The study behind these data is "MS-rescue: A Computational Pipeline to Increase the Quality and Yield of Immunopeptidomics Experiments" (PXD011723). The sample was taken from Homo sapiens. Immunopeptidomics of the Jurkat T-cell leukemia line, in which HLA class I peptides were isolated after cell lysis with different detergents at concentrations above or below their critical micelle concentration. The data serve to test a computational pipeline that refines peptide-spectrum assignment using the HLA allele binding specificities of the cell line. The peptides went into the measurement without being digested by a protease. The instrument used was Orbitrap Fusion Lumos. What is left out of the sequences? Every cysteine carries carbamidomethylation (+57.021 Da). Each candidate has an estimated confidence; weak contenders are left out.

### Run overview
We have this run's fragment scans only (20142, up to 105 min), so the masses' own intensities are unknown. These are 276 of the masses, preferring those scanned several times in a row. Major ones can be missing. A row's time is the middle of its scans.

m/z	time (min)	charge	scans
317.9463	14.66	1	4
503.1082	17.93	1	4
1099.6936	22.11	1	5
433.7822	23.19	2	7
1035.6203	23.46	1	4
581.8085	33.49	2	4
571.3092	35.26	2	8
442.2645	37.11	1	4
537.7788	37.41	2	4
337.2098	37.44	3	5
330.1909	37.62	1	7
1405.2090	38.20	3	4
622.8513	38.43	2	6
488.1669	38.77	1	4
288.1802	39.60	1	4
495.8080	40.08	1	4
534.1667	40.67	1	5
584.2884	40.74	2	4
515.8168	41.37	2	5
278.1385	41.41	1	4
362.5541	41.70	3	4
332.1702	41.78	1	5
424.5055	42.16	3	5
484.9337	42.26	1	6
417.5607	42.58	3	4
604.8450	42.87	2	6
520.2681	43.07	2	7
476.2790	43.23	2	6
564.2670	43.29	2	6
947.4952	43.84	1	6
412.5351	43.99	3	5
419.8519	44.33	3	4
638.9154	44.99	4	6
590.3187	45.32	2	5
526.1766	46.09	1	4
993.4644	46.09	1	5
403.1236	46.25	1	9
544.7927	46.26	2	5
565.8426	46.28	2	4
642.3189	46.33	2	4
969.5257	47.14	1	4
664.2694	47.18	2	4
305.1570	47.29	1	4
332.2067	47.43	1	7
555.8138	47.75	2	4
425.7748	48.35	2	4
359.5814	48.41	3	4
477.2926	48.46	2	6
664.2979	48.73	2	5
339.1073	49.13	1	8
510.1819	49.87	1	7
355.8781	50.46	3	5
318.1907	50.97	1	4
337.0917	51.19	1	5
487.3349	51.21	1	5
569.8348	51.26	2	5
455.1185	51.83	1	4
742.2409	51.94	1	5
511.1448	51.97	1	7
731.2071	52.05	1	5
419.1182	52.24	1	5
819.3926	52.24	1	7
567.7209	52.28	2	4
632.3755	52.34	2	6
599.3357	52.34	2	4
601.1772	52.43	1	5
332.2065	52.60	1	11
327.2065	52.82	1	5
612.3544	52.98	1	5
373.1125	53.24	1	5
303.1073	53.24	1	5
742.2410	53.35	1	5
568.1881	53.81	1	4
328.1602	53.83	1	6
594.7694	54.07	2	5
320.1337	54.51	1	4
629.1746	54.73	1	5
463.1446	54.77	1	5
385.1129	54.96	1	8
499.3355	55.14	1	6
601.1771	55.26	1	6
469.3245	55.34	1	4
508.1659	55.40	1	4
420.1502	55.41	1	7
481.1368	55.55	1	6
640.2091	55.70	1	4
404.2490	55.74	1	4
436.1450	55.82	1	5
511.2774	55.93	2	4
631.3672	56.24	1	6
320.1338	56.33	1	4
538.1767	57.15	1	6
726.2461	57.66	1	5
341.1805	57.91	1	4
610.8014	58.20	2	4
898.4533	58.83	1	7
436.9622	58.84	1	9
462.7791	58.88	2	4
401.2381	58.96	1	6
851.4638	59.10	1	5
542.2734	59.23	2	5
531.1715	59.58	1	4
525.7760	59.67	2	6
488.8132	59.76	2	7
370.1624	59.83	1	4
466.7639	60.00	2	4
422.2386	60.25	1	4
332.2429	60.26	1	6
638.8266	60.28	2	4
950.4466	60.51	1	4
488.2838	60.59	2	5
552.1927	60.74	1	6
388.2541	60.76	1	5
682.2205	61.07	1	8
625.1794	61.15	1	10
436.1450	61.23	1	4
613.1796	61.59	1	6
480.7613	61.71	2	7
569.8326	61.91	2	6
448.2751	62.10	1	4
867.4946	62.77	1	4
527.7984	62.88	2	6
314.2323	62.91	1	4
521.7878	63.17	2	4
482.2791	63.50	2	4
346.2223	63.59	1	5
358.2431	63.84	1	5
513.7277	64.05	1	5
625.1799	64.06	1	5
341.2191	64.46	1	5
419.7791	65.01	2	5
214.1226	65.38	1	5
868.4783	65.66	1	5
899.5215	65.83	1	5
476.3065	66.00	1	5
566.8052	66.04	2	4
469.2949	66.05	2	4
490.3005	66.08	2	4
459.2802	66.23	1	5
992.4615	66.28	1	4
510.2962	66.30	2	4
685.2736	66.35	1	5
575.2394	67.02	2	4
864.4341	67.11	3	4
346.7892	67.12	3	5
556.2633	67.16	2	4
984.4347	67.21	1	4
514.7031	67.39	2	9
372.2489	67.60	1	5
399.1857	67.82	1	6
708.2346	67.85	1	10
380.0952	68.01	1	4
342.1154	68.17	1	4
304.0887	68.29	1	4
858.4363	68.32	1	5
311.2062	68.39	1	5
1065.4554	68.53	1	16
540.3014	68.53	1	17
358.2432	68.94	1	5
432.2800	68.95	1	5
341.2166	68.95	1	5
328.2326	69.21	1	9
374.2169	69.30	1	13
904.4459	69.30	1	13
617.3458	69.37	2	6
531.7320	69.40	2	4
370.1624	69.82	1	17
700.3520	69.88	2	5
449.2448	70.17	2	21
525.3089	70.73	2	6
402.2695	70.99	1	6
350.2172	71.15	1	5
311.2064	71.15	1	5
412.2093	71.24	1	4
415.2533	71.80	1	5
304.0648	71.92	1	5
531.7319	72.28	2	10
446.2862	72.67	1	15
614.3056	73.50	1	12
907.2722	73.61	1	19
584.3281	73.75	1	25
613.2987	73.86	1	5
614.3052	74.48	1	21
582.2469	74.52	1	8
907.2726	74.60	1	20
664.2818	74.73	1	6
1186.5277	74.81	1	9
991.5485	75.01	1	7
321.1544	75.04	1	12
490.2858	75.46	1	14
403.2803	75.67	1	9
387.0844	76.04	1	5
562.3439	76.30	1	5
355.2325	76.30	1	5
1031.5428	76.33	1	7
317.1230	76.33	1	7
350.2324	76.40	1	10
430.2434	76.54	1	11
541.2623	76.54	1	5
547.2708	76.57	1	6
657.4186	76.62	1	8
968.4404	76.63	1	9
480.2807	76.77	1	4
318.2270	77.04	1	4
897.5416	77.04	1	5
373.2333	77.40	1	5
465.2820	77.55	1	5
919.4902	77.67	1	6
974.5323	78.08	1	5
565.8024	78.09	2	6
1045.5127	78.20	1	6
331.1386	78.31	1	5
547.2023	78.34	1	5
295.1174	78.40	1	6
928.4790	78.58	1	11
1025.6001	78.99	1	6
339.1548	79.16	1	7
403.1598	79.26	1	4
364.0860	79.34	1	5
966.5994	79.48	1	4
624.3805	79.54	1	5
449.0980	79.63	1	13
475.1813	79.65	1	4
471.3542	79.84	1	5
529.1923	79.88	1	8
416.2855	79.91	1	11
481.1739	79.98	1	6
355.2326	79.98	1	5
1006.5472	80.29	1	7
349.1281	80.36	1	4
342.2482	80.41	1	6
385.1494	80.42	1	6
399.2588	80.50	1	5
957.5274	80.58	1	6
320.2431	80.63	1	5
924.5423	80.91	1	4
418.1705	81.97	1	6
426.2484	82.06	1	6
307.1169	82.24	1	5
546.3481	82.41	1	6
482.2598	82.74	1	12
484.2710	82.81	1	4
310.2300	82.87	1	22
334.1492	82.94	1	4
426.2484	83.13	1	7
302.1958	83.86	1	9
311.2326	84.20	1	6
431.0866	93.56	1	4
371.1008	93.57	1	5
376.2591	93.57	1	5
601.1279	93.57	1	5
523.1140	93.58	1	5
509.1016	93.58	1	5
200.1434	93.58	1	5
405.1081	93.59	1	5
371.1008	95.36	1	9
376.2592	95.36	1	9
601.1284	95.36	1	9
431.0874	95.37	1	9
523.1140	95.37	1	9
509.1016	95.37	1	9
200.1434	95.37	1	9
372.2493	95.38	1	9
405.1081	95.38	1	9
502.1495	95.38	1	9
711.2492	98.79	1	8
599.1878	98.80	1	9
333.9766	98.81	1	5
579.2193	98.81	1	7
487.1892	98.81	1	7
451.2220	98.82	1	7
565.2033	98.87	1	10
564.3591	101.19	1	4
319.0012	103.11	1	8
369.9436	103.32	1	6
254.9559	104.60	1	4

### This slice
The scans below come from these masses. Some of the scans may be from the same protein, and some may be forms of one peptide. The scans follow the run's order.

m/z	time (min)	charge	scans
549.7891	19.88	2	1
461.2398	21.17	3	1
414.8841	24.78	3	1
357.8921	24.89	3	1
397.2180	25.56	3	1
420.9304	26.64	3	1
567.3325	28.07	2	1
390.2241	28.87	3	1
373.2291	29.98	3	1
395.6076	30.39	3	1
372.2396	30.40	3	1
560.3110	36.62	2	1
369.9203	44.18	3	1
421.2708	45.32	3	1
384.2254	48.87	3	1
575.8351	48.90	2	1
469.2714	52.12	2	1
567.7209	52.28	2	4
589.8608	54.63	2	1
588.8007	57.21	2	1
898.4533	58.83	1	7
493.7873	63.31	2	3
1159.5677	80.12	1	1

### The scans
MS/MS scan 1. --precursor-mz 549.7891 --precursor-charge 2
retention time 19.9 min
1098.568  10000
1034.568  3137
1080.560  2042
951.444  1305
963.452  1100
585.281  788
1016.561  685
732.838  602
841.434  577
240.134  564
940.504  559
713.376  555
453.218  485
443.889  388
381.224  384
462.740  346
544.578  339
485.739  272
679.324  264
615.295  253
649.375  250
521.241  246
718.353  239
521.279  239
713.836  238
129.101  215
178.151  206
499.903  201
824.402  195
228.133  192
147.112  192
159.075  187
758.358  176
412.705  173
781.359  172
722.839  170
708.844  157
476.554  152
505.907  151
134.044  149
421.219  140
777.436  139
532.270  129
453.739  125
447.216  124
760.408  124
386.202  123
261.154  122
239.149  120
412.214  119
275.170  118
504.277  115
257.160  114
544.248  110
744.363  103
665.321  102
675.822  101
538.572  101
Likeliest peptide: GTVQKGM[Oxidation]PHK - confident
From: Large ribosomal subunit protein eL21 (RPL21, P46778)
Peaks accounted for: 129.101 = y1-H2O, 147.112 = y1, 159.075 = b2, 240.134 = b3-H2O, 381.224 = y3, 386.202 = b4, 412.705 = y7-NH3++, 421.219 = y7++, 521.279 = y9++, 585.281 = y5, 649.375 = y6-CH4SO, 713.376 = y6, 718.353 = b7, 777.436 = y7-CH4SO, 824.402 = y7-NH3, 841.434 = y7, 940.504 = y8, 1098.568 = parent

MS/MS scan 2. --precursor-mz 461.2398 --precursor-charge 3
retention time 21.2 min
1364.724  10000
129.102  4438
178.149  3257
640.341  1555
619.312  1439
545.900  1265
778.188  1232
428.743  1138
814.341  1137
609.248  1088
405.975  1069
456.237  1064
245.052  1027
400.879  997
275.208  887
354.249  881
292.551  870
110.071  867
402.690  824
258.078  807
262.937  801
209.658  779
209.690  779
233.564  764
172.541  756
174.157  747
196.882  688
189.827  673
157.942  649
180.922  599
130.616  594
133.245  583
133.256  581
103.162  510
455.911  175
Likeliest peptide: unassigned

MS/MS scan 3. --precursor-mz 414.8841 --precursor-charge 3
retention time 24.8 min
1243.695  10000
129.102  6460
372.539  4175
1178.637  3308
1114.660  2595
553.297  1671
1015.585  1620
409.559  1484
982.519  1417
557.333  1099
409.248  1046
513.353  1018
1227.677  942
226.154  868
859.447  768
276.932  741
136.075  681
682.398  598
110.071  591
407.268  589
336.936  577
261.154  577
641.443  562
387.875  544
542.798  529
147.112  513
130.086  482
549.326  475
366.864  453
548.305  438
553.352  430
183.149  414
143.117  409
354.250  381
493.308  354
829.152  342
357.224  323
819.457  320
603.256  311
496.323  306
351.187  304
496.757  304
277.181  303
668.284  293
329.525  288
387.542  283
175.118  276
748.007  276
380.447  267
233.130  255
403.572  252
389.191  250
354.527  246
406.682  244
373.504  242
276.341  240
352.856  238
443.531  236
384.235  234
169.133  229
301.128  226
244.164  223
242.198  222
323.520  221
Likeliest peptide: M[Oxidation]LYHEHLRK - probable
From: Nuclear pore complex protein Nup205 (NUP205, Q92621)
Peaks accounted for: 110.071 = Imm-H, 129.102 = y1-H2O, 130.086 = y1-NH3, 136.075 = Imm-Y, 147.112 = y1, 233.130 = a2, 277.181 = y4++, 548.305 = y8++, 553.352 = y4, 682.398 = y5, 819.457 = y6, 982.519 = y7

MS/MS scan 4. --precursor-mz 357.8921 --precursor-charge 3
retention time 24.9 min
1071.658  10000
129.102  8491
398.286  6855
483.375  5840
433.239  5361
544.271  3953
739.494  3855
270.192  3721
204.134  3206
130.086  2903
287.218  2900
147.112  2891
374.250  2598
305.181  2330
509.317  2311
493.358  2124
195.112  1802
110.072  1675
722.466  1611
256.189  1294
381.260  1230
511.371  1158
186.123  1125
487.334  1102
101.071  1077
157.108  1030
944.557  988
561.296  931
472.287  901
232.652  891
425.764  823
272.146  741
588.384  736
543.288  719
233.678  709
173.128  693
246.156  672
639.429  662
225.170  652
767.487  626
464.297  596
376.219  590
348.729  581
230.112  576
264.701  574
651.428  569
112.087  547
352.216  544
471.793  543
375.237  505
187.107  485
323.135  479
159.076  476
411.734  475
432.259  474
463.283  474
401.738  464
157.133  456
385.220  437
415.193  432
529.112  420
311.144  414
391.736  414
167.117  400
Likeliest peptide: RIKIQGATGK - confident
From: Ral GTPase-activating protein subunit beta (RALGAPB, Q86X10)
Peaks accounted for: 101.071 = Imm-Q, 112.087 = Imm-R-NH3, 129.102 = y1-H2O, 130.086 = y1-NH3, 147.112 = y1, 159.076 = internal TG, 186.123 = y2-H2O, 187.107 = y2-NH3, 204.134 = y2, 230.112 = internal GAT, 256.189 = b4++, 270.192 = b2, 272.146 = y6-H2O++, 305.181 = y3, 348.729 = b6++, 352.216 = parent-NH3+++, 375.237 = b7-H2O++, 376.219 = y4, 381.260 = b3-NH3, 398.286 = b3, 401.738 = y8++, 425.764 = b8-H2O++, 433.239 = y5, 463.283 = b9++, 483.375 = a4, 493.358 = b4-H2O, 511.371 = b4, 543.288 = y6-H2O, 544.271 = y6-NH3, 561.296 = y6, 639.429 = b5, 739.494 = a7, 767.487 = b7, 1071.658 = parent

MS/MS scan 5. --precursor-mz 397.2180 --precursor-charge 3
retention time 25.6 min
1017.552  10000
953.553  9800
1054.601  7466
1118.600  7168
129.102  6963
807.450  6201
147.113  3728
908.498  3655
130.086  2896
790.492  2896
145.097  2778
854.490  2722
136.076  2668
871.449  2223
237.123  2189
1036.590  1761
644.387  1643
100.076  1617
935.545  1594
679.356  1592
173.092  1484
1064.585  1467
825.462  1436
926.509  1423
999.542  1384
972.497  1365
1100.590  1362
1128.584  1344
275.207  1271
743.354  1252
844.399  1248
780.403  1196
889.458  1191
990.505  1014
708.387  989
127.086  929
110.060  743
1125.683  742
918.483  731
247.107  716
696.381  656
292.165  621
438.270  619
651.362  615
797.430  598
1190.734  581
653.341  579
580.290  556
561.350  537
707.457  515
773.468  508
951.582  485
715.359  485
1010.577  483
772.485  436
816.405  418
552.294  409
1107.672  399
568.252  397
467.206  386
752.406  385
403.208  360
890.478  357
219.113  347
Likeliest peptide: ATYM[Oxidation]RIYKK - confident
From: Large ribosomal subunit protein eL21 (RPL21, P46778)
Peaks accounted for: 129.102 = y1-H2O, 130.086 = y1-NH3, 136.076 = Imm-Y, 145.097 = a2, 147.113 = y1, 173.092 = b2, 275.207 = y2, 438.270 = y3, 467.206 = internal YM[Oxidation]R, 561.350 = internal RIYK, 568.252 = internal TYM[Oxidation]R, 580.290 = internal YM[Oxidation]RI, 707.457 = y5, 790.492 = y6-CH4SO, 854.490 = y6, 953.553 = y7-CH4SO, 1017.552 = y7, 1054.601 = y8-CH4SO, 1100.590 = y8-H2O, 1118.600 = y8

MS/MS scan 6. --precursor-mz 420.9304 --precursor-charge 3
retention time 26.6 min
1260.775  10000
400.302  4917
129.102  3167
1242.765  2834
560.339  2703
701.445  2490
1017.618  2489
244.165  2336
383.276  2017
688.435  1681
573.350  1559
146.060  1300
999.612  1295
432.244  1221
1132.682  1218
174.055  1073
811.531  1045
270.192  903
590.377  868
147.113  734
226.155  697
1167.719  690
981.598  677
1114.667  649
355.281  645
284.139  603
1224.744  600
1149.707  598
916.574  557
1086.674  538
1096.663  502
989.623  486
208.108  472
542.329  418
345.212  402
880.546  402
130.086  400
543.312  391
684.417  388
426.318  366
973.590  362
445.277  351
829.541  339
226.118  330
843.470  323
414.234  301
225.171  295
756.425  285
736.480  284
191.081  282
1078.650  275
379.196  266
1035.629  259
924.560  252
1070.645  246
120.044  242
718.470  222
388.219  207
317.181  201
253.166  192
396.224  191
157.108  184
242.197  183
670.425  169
Likeliest peptide: none found

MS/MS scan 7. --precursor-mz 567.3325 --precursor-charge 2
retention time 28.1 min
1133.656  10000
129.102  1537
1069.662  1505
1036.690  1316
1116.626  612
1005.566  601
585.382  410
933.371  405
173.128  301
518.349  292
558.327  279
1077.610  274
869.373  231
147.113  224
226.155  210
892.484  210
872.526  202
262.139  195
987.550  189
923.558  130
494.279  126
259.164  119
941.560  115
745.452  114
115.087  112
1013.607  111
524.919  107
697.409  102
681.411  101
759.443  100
Likeliest peptide: KLM[Oxidation]KEILDK - probable
From: Heat shock protein HSP 90-beta (HSP90AB1, P08238) (or a close relative)
Peaks accounted for: 129.102 = y1-H2O, 147.113 = y1, 259.164 = b4++, 262.139 = y2, 494.279 = b8++, 558.327 = parent-H2O++, 745.452 = y6, 759.443 = b6, 872.526 = b7, 892.484 = y7, 923.558 = b8-CH4SO, 941.560 = y8-CH4SO, 987.550 = b8, 1005.566 = y8, 1133.656 = parent

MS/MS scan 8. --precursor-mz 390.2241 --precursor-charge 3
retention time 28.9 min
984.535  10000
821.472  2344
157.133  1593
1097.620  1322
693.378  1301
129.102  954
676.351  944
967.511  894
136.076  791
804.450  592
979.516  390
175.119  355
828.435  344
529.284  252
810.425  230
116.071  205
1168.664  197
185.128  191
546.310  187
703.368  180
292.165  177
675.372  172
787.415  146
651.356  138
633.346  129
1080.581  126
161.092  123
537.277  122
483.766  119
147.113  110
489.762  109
Likeliest peptide: AIYKFQSRR - confident
From: Probable U3 small nucleolar RNA-associated protein 11 (UTP11, Q9Y3A2)
Peaks accounted for: 136.076 = Imm-Y, 157.133 = a2, 175.119 = y1, 185.128 = b2, 292.165 = internal YK, 483.766 = y7-H2O++, 529.284 = y4-NH3, 546.310 = y4, 675.372 = y5-H2O, 676.351 = y5-NH3, 693.378 = y5, 804.450 = y6-NH3, 821.472 = y6, 967.511 = y7-NH3, 984.535 = y7, 1097.620 = y8, 1168.664 = parent

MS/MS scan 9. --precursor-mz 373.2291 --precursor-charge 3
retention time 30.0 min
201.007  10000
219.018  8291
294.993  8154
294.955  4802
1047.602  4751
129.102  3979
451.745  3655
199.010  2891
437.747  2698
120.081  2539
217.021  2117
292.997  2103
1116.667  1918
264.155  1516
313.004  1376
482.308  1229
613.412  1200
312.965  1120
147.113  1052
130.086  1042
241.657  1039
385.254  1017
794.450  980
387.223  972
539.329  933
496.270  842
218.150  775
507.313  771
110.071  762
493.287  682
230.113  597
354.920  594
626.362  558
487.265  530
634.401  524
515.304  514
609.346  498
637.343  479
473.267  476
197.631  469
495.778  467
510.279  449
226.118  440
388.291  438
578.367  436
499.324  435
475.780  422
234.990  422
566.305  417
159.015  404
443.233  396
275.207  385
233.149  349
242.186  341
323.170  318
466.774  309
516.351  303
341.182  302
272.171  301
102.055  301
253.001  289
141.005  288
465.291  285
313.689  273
Likeliest peptide: KTQFPQLKK - probable
From: Structural maintenance of chromosomes protein 1B (SMC1B, Q8NDV3)
Peaks accounted for: 120.081 = Imm-F, 129.102 = y1-H2O, 130.086 = y1-NH3, 147.113 = y1, 275.207 = y2, 341.182 = b3-NH3, 388.291 = y3, 487.265 = b4-H2O, 499.324 = y4-NH3, 516.351 = y4

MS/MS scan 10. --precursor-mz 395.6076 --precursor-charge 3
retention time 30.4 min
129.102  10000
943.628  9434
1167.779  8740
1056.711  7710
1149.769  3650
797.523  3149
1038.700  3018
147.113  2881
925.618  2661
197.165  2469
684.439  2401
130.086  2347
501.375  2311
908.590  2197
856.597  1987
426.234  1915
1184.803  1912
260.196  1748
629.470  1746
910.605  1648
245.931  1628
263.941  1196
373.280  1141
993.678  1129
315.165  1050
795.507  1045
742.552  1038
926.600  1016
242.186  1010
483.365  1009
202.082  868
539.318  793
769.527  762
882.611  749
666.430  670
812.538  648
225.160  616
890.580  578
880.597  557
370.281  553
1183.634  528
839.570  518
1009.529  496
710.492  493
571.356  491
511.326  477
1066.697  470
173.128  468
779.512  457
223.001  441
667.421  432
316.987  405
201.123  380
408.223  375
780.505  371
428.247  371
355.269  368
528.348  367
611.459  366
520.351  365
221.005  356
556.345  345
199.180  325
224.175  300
Likeliest peptide: KISNLKKILK - confident
From: Protein Hook homolog 3 (HOOK3, Q86VS8)
Peaks accounted for: 129.102 = y1-H2O, 130.086 = y1-NH3, 147.113 = y1, 173.128 = internal IS-CO, 201.123 = internal IS, 202.082 = internal SN, 224.175 = b2-H2O, 225.160 = b2-NH3, 242.186 = b2, 260.196 = y2, 315.165 = internal ISN, 355.269 = y3-H2O, 370.281 = internal LKK, 373.280 = y3, 426.234 = b4-NH3, 428.247 = internal ISNL, 483.365 = y4-H2O, 501.375 = y4, 520.351 = y9-NH3++, 528.348 = a5, 539.318 = b5-NH3, 556.345 = b5, 629.470 = y5, 666.430 = b6-H2O, 684.439 = b6, 742.552 = y6, 795.507 = b7-NH3, 812.538 = b7, 839.570 = y7-NH3, 856.597 = y7, 908.590 = b8-NH3, 925.618 = b8, 926.600 = y8-NH3, 943.628 = y8, 1038.700 = b9, 1056.711 = y9, 1184.803 = parent

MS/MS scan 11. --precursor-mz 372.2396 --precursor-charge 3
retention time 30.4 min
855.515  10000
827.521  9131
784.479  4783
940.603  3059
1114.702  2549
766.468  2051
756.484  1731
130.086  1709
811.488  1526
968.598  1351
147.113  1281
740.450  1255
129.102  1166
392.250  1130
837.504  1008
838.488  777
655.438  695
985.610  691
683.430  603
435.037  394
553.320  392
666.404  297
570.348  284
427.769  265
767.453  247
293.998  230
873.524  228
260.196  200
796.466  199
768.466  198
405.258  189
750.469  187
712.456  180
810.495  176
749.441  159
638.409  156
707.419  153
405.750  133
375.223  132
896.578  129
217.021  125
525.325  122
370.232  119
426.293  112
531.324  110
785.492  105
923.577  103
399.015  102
Likeliest peptide: RLRGSLTAIK - confident
From: Mitochondrial import inner membrane translocase subunit Tim17-A (TIMM17A, Q99595)
Peaks accounted for: 129.102 = y1-H2O, 130.086 = y1-NH3, 147.113 = y1, 260.196 = y2, 426.293 = b3, 553.320 = b5-NH3, 570.348 = b5, 655.438 = a6, 666.404 = b6-NH3, 683.430 = b6, 756.484 = a7, 766.468 = b7-H2O, 767.453 = b7-NH3, 784.479 = b7, 827.521 = a8, 837.504 = b8-H2O, 838.488 = b8-NH3, 855.515 = b8, 940.603 = a9, 968.598 = b9, 1114.702 = parent

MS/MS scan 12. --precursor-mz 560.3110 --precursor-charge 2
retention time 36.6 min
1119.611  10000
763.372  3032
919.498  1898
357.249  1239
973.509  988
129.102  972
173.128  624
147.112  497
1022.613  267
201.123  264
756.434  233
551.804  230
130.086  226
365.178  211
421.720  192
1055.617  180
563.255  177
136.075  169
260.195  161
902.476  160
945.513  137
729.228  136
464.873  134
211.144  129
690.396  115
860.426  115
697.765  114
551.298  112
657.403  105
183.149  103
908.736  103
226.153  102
Likeliest peptide: SIYQRDPLK - confident
From: Signal transducer and activator of transcription 6 (STAT6, P42226)
Peaks accounted for: 129.102 = y1-H2O, 130.086 = y1-NH3, 136.075 = Imm-Y, 147.112 = y1, 173.128 = a2, 183.149 = internal PL-CO, 201.123 = b2, 211.144 = internal PL, 260.195 = y2, 357.249 = y3, 563.255 = internal YQRD, 756.434 = y6, 763.372 = b6, 860.426 = b7, 902.476 = y7-NH3, 919.498 = y7, 945.513 = a8, 973.509 = b8, 1119.611 = parent

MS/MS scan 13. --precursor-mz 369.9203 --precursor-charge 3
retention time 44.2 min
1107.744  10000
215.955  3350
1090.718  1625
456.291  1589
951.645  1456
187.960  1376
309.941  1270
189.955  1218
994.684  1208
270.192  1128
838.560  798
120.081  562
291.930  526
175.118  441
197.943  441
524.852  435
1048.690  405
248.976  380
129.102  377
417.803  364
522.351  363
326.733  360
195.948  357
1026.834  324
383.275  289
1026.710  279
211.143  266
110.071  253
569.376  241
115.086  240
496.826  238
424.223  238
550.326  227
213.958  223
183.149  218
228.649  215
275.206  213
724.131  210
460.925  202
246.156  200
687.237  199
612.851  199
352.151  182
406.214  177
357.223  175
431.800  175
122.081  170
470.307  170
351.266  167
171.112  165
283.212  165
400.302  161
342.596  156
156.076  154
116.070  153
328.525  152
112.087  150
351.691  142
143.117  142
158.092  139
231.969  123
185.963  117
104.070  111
Likeliest peptide: RLIRIPLAR - confident
From: Calcineurin-binding protein cabin-1 (CABIN1, Q9Y6J0)
Peaks accounted for: 112.087 = Imm-R-NH3, 158.092 = y1-NH3, 175.118 = y1, 228.649 = y4++, 246.156 = y2, 270.192 = b2, 326.733 = b5++, 383.275 = b3, 431.800 = b7++, 456.291 = y4, 522.351 = b4-NH3, 569.376 = y5, 838.560 = y7, 951.645 = y8, 1107.744 = parent

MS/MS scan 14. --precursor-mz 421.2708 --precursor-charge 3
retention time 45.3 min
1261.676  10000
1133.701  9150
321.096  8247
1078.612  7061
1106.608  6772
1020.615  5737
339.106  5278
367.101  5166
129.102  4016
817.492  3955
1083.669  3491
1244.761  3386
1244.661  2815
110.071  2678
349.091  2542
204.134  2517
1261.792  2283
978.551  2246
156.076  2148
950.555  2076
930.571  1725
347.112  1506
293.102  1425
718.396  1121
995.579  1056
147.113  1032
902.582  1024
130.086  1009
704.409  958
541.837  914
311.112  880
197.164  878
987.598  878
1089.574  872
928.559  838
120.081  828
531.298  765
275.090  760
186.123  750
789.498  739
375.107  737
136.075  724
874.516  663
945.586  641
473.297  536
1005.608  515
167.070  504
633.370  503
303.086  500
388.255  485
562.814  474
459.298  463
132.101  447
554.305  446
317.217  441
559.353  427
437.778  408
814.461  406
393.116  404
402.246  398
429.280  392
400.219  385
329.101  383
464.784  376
Likeliest peptide: KLYLRSIAIGK - confident
From: Amyloid protein-binding protein 2 (APPBP2, Q92624)
Peaks accounted for: 129.102 = y1-H2O, 130.086 = y1-NH3, 136.075 = Imm-Y, 147.113 = y1, 186.123 = y2-H2O, 204.134 = y2, 317.217 = y3, 388.255 = y4, 429.280 = y8++, 437.778 = b7++, 464.784 = b8-NH3++, 473.297 = b8++, 928.559 = b8-NH3, 945.586 = b8, 1020.615 = y9, 1133.701 = y10, 1261.792 = parent

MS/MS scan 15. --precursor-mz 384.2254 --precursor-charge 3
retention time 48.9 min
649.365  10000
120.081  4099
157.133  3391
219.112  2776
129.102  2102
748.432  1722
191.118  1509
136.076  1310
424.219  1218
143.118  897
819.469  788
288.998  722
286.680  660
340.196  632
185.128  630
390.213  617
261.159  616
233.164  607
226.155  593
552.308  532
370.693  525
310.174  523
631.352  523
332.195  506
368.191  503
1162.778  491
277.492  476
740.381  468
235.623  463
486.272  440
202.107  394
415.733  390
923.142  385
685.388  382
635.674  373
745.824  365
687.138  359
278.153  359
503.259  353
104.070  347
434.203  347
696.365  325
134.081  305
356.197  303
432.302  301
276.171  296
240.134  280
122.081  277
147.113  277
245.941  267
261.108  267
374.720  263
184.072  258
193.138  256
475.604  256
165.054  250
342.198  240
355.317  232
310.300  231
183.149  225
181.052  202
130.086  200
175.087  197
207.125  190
Likeliest peptide: ALFAVPKNYK - confident
From: Cleavage and polyadenylation specificity factor subunit 5 (NUDT21, O43809)
Peaks accounted for: 120.081 = Imm-F, 129.102 = y1-H2O, 130.086 = y1-NH3, 136.076 = Imm-Y, 147.113 = y1, 157.133 = a2, 185.128 = b2, 191.118 = internal FA-CO, 219.112 = internal FA, 226.155 = internal PK, 233.164 = internal LF-CO, 261.159 = internal LF, 310.174 = y2, 332.195 = b3, 340.196 = internal PKN, 374.720 = y6++, 424.219 = y3, 503.259 = internal PKNY, 552.308 = y4, 649.365 = y5, 748.432 = y6, 819.469 = y7

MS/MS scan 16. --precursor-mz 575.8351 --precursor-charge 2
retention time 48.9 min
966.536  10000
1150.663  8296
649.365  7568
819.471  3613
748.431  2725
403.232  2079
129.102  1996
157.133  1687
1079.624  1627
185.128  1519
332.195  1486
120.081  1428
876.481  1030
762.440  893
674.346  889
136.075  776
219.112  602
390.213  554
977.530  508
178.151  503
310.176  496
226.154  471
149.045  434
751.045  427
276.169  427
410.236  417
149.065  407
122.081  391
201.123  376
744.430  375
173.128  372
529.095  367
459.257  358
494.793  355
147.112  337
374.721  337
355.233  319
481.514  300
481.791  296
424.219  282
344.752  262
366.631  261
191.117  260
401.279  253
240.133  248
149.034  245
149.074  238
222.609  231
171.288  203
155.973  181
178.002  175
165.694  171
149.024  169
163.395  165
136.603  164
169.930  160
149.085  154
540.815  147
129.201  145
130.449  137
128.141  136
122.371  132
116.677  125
Same neutral mass as scan 15, in a different charge state and at about the same time. The peaks in common include that scan's b3, y1, y2, y3, y5, y6, y6++ and y7.
Likeliest peptide: ALFAVPKNYK - confident
From: Cleavage and polyadenylation specificity factor subunit 5 (NUDT21, O43809)
Peaks accounted for: 120.081 = Imm-F, 129.102 = y1-H2O, 136.075 = Imm-Y, 147.112 = y1, 157.133 = a2, 185.128 = b2, 191.117 = internal FA-CO, 219.112 = internal FA, 226.154 = internal PK, 310.176 = y2, 332.195 = b3, 374.721 = y6++, 403.232 = b4, 410.236 = y7++, 424.219 = y3, 649.365 = y5, 748.431 = y6, 819.471 = y7, 966.536 = y8, 1079.624 = y9, 1150.663 = parent

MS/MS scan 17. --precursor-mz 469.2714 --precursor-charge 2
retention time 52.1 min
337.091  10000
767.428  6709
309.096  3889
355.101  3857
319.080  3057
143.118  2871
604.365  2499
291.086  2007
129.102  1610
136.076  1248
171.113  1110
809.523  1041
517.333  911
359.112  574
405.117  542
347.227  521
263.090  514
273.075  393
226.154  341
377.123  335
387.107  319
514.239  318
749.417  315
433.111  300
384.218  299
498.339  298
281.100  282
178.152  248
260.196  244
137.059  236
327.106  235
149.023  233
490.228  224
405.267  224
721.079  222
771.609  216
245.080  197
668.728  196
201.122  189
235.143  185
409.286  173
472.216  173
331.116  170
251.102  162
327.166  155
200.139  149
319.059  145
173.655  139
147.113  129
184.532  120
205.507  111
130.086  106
Likeliest peptide: AVYSGISLK - confident
From: Unhealthy ribosome biogenesis protein 2 homolog (URB2, Q14146)
Peaks accounted for: 129.102 = y1-H2O, 130.086 = y1-NH3, 136.076 = Imm-Y, 143.118 = a2, 147.113 = y1, 171.113 = b2, 260.196 = y2, 347.227 = y3, 384.218 = y7++, 517.333 = y5, 604.365 = y6, 749.417 = y7-H2O, 767.428 = y7

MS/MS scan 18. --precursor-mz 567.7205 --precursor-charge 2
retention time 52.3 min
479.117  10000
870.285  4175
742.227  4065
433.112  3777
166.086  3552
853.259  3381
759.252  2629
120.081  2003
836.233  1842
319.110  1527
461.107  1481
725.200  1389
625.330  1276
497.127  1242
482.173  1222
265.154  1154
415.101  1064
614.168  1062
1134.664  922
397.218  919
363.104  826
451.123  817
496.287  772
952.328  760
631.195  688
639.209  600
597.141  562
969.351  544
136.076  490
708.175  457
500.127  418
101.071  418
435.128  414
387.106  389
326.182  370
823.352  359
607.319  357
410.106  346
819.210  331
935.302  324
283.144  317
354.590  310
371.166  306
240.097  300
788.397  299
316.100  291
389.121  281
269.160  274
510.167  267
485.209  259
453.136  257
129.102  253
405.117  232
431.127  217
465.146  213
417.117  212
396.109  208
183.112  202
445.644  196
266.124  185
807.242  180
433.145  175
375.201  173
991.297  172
Likeliest peptide: not identified

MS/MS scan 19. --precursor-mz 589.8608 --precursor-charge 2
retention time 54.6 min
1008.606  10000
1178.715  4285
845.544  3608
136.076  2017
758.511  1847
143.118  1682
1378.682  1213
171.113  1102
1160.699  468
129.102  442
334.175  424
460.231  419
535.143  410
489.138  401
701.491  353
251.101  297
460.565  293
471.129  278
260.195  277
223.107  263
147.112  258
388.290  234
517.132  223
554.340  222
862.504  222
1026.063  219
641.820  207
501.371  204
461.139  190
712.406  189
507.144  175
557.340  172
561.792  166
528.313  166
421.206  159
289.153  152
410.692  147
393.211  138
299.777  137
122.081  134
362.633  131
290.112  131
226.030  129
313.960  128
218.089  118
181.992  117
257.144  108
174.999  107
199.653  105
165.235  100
Against scan 17, this peptide measures about 241.18 Da heavier. Shared peaks include that scan's b2, y1 and y2. Moved by the same mass: scan 17's y5 to 758.511 (y7 here), y6 to 845.544 (y8 here), y7 to 1008.606 (y9 here).
Likeliest peptide: AVYSGISLKLK - confident
From: Unhealthy ribosome biogenesis protein 2 homolog (URB2, Q14146)
Peaks accounted for: 129.102 = y1-H2O, 136.076 = Imm-Y, 143.118 = a2, 147.112 = y1, 171.113 = b2, 223.107 = internal YS-CO, 251.101 = internal YS, 260.195 = y2, 334.175 = b3, 388.290 = y3, 393.211 = a4, 421.206 = b4, 501.371 = y4, 554.340 = y10++, 701.491 = y6, 758.511 = y7, 845.544 = y8, 1008.606 = y9, 1178.715 = parent

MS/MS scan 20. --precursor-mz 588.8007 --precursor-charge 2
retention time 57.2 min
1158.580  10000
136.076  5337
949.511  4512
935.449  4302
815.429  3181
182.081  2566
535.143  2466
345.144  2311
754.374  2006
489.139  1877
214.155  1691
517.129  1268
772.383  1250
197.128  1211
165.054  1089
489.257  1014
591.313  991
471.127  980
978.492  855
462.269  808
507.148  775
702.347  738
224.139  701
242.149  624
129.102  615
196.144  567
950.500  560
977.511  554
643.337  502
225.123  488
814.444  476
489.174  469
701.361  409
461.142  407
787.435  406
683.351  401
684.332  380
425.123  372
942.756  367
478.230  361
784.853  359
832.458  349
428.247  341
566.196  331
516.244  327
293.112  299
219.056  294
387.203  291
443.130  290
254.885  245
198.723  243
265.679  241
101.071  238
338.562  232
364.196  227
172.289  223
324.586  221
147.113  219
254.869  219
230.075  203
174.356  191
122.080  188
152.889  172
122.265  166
Likeliest peptide: QLYEKGLYY - confident
From: WD repeat-containing protein 19 (WDR19, Q8NEZ3)
Peaks accounted for: 101.071 = a1, 136.076 = Imm-Y, 182.081 = y1, 214.155 = a2, 224.139 = b2-H2O, 225.123 = b2-NH3, 242.149 = b2, 293.112 = internal YE, 345.144 = y2, 387.203 = b3-H2O, 428.247 = internal EKGL, 462.269 = internal KGLY, 478.230 = internal YEKG, 489.257 = b8-H2O++, 516.244 = b4-H2O, 643.337 = y5, 701.361 = b6-H2O, 702.347 = b6-NH3, 754.374 = y6-H2O, 772.383 = y6, 814.444 = b7-H2O, 815.429 = b7-NH3, 832.458 = b7, 935.449 = y7, 977.511 = b8-H2O, 978.492 = b8-NH3

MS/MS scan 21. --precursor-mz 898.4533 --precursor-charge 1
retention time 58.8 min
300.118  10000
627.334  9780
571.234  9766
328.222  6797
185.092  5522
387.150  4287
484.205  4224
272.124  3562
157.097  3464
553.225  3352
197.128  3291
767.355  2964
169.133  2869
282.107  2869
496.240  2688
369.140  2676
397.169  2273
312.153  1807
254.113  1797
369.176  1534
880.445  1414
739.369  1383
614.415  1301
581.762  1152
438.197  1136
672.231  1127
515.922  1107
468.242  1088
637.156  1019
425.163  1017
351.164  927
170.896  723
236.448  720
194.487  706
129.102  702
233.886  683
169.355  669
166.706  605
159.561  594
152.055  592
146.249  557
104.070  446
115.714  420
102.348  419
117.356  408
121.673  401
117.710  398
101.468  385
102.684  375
Likeliest peptide: SPSPSDPVL - confident
From: Sp110 nuclear body protein (SP110, Q9HB58)
Peaks accounted for: 157.097 = a2, 169.133 = internal PV-CO, 185.092 = b2, 197.128 = internal PV, 272.124 = b3, 282.107 = internal PSD-H2O, 300.118 = internal PSD, 312.153 = internal DPV, 328.222 = y3, 351.164 = b4-H2O, 369.176 = b4, 387.150 = internal SPSD, 397.169 = internal PSDP, 438.197 = b5-H2O, 484.205 = internal PSPSD, 496.240 = internal PSDPV, 553.225 = b6-H2O, 571.234 = b6, 627.334 = y6, 767.355 = b8, 880.445 = parent-H2O

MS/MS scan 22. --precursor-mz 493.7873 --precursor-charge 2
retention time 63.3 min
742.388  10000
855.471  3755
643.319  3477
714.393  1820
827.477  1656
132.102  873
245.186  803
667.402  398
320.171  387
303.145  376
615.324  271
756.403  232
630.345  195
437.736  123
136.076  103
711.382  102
Likeliest peptide: YRPPEVIL - probable; YRPPDILL - unlikely
The fragments do not clearly separate these candidates.
From: Dual specificity protein kinase CLK3 (CLK3, P49761)
Fragments explained for the leading candidate: 132.102 = y1, 136.076 = Imm-Y, 245.186 = y2, 303.145 = b2-NH3, 320.171 = b2, 615.324 = a5, 643.319 = b5, 667.402 = y6, 714.393 = a6, 742.388 = b6, 827.477 = a7, 855.471 = b7

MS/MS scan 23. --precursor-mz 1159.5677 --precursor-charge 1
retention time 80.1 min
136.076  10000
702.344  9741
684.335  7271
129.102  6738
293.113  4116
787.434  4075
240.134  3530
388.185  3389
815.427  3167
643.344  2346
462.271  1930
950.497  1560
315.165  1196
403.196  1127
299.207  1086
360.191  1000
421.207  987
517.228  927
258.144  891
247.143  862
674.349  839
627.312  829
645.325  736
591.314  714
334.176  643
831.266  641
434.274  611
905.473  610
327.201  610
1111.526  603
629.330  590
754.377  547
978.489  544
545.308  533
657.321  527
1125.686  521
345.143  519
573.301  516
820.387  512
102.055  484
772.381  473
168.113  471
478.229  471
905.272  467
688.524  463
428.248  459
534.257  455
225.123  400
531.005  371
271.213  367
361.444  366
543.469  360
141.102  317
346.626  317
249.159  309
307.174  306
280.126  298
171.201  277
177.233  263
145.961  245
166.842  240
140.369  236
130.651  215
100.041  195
Relative to scan 20, the neutral mass is about 17.03 Da lighter. Recurring here: scan 20's y2, y5 and y6. Shifted by that mass: scan 20's b2 to 225.123, b7 to 815.427.
Likeliest peptide: [Gln->pyro-Glu]-QLYEKGLYY - confident
From: WD repeat-containing protein 19 (WDR19, Q8NEZ3)
Peaks accounted for: 102.055 = Imm-E, 136.076 = Imm-Y, 225.123 = b2, 240.134 = internal EK-H2O, 258.144 = internal EK, 293.113 = internal YE, 299.207 = internal KGL, 315.165 = internal EKG, 334.176 = internal GLY, 345.143 = y2, 360.191 = a3, 388.185 = b3, 403.196 = internal YEK-H2O, 421.207 = internal YEK, 428.248 = internal EKGL, 462.271 = internal KGLY, 478.229 = internal YEKG, 517.228 = b4, 627.312 = b5-H2O, 643.344 = y5, 645.325 = b5, 674.349 = a6, 684.335 = b6-H2O, 702.344 = b6, 754.377 = y6-H2O, 772.381 = y6, 787.434 = a7, 815.427 = b7, 950.497 = a8, 978.489 = b8

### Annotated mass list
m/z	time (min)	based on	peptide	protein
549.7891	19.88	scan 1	GTVQKGM[Oxidation]PHK	RPL21
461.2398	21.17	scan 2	no label	-
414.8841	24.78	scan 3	M[Oxidation]LYHEHLRK	NUP205
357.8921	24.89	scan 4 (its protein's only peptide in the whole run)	RIKIQGATGK	RALGAPB (rests on one peptide)
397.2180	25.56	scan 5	ATYM[Oxidation]RIYKK	RPL21
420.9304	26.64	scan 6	no label	-
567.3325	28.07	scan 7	KLM[Oxidation]KEILDK	HSP90AB1 (or a close relative)
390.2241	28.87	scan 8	AIYKFQSRR	UTP11
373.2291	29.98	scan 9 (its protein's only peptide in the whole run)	KTQFPQLKK	SMC1B (rests on one peptide)
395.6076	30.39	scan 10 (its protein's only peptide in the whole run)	KISNLKKILK	HOOK3 (rests on one peptide)
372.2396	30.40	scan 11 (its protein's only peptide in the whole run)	RLRGSLTAIK	TIMM17A (rests on one peptide)
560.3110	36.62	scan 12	SIYQRDPLK	STAT6
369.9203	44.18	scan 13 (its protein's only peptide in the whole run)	RLIRIPLAR	CABIN1 (rests on one peptide)
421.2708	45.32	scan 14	KLYLRSIAIGK	APPBP2
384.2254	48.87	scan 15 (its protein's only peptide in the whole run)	ALFAVPKNYK	NUDT21 (rests on one peptide)
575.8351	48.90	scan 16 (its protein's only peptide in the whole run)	ALFAVPKNYK	NUDT21 (rests on one peptide)
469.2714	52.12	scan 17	AVYSGISLK	URB2
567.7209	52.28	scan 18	no label	-
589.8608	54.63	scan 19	AVYSGISLKLK	URB2
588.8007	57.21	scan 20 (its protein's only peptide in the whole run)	QLYEKGLYY	WDR19 (rests on one peptide)
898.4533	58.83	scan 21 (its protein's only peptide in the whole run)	SPSPSDPVL	SP110 (rests on one peptide)
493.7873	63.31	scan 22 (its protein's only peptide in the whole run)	YRPPEVIL	CLK3 (rests on one peptide)
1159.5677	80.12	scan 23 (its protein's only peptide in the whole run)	[Gln->pyro-Glu]-QLYEKGLYY	WDR19 (rests on one peptide)

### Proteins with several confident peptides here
- Scans 1 and 5: 2 peptides of Large ribosomal subunit protein eL21 (RPL21, P46778). These scans cover residues 28-36 and 46-55 of its 160 residues.
- Scans 17 and 19: 2 peptides of Unhealthy ribosome biogenesis protein 2 homolog (URB2, Q14146). These scans cover residues 3-13 of its 1524 residues.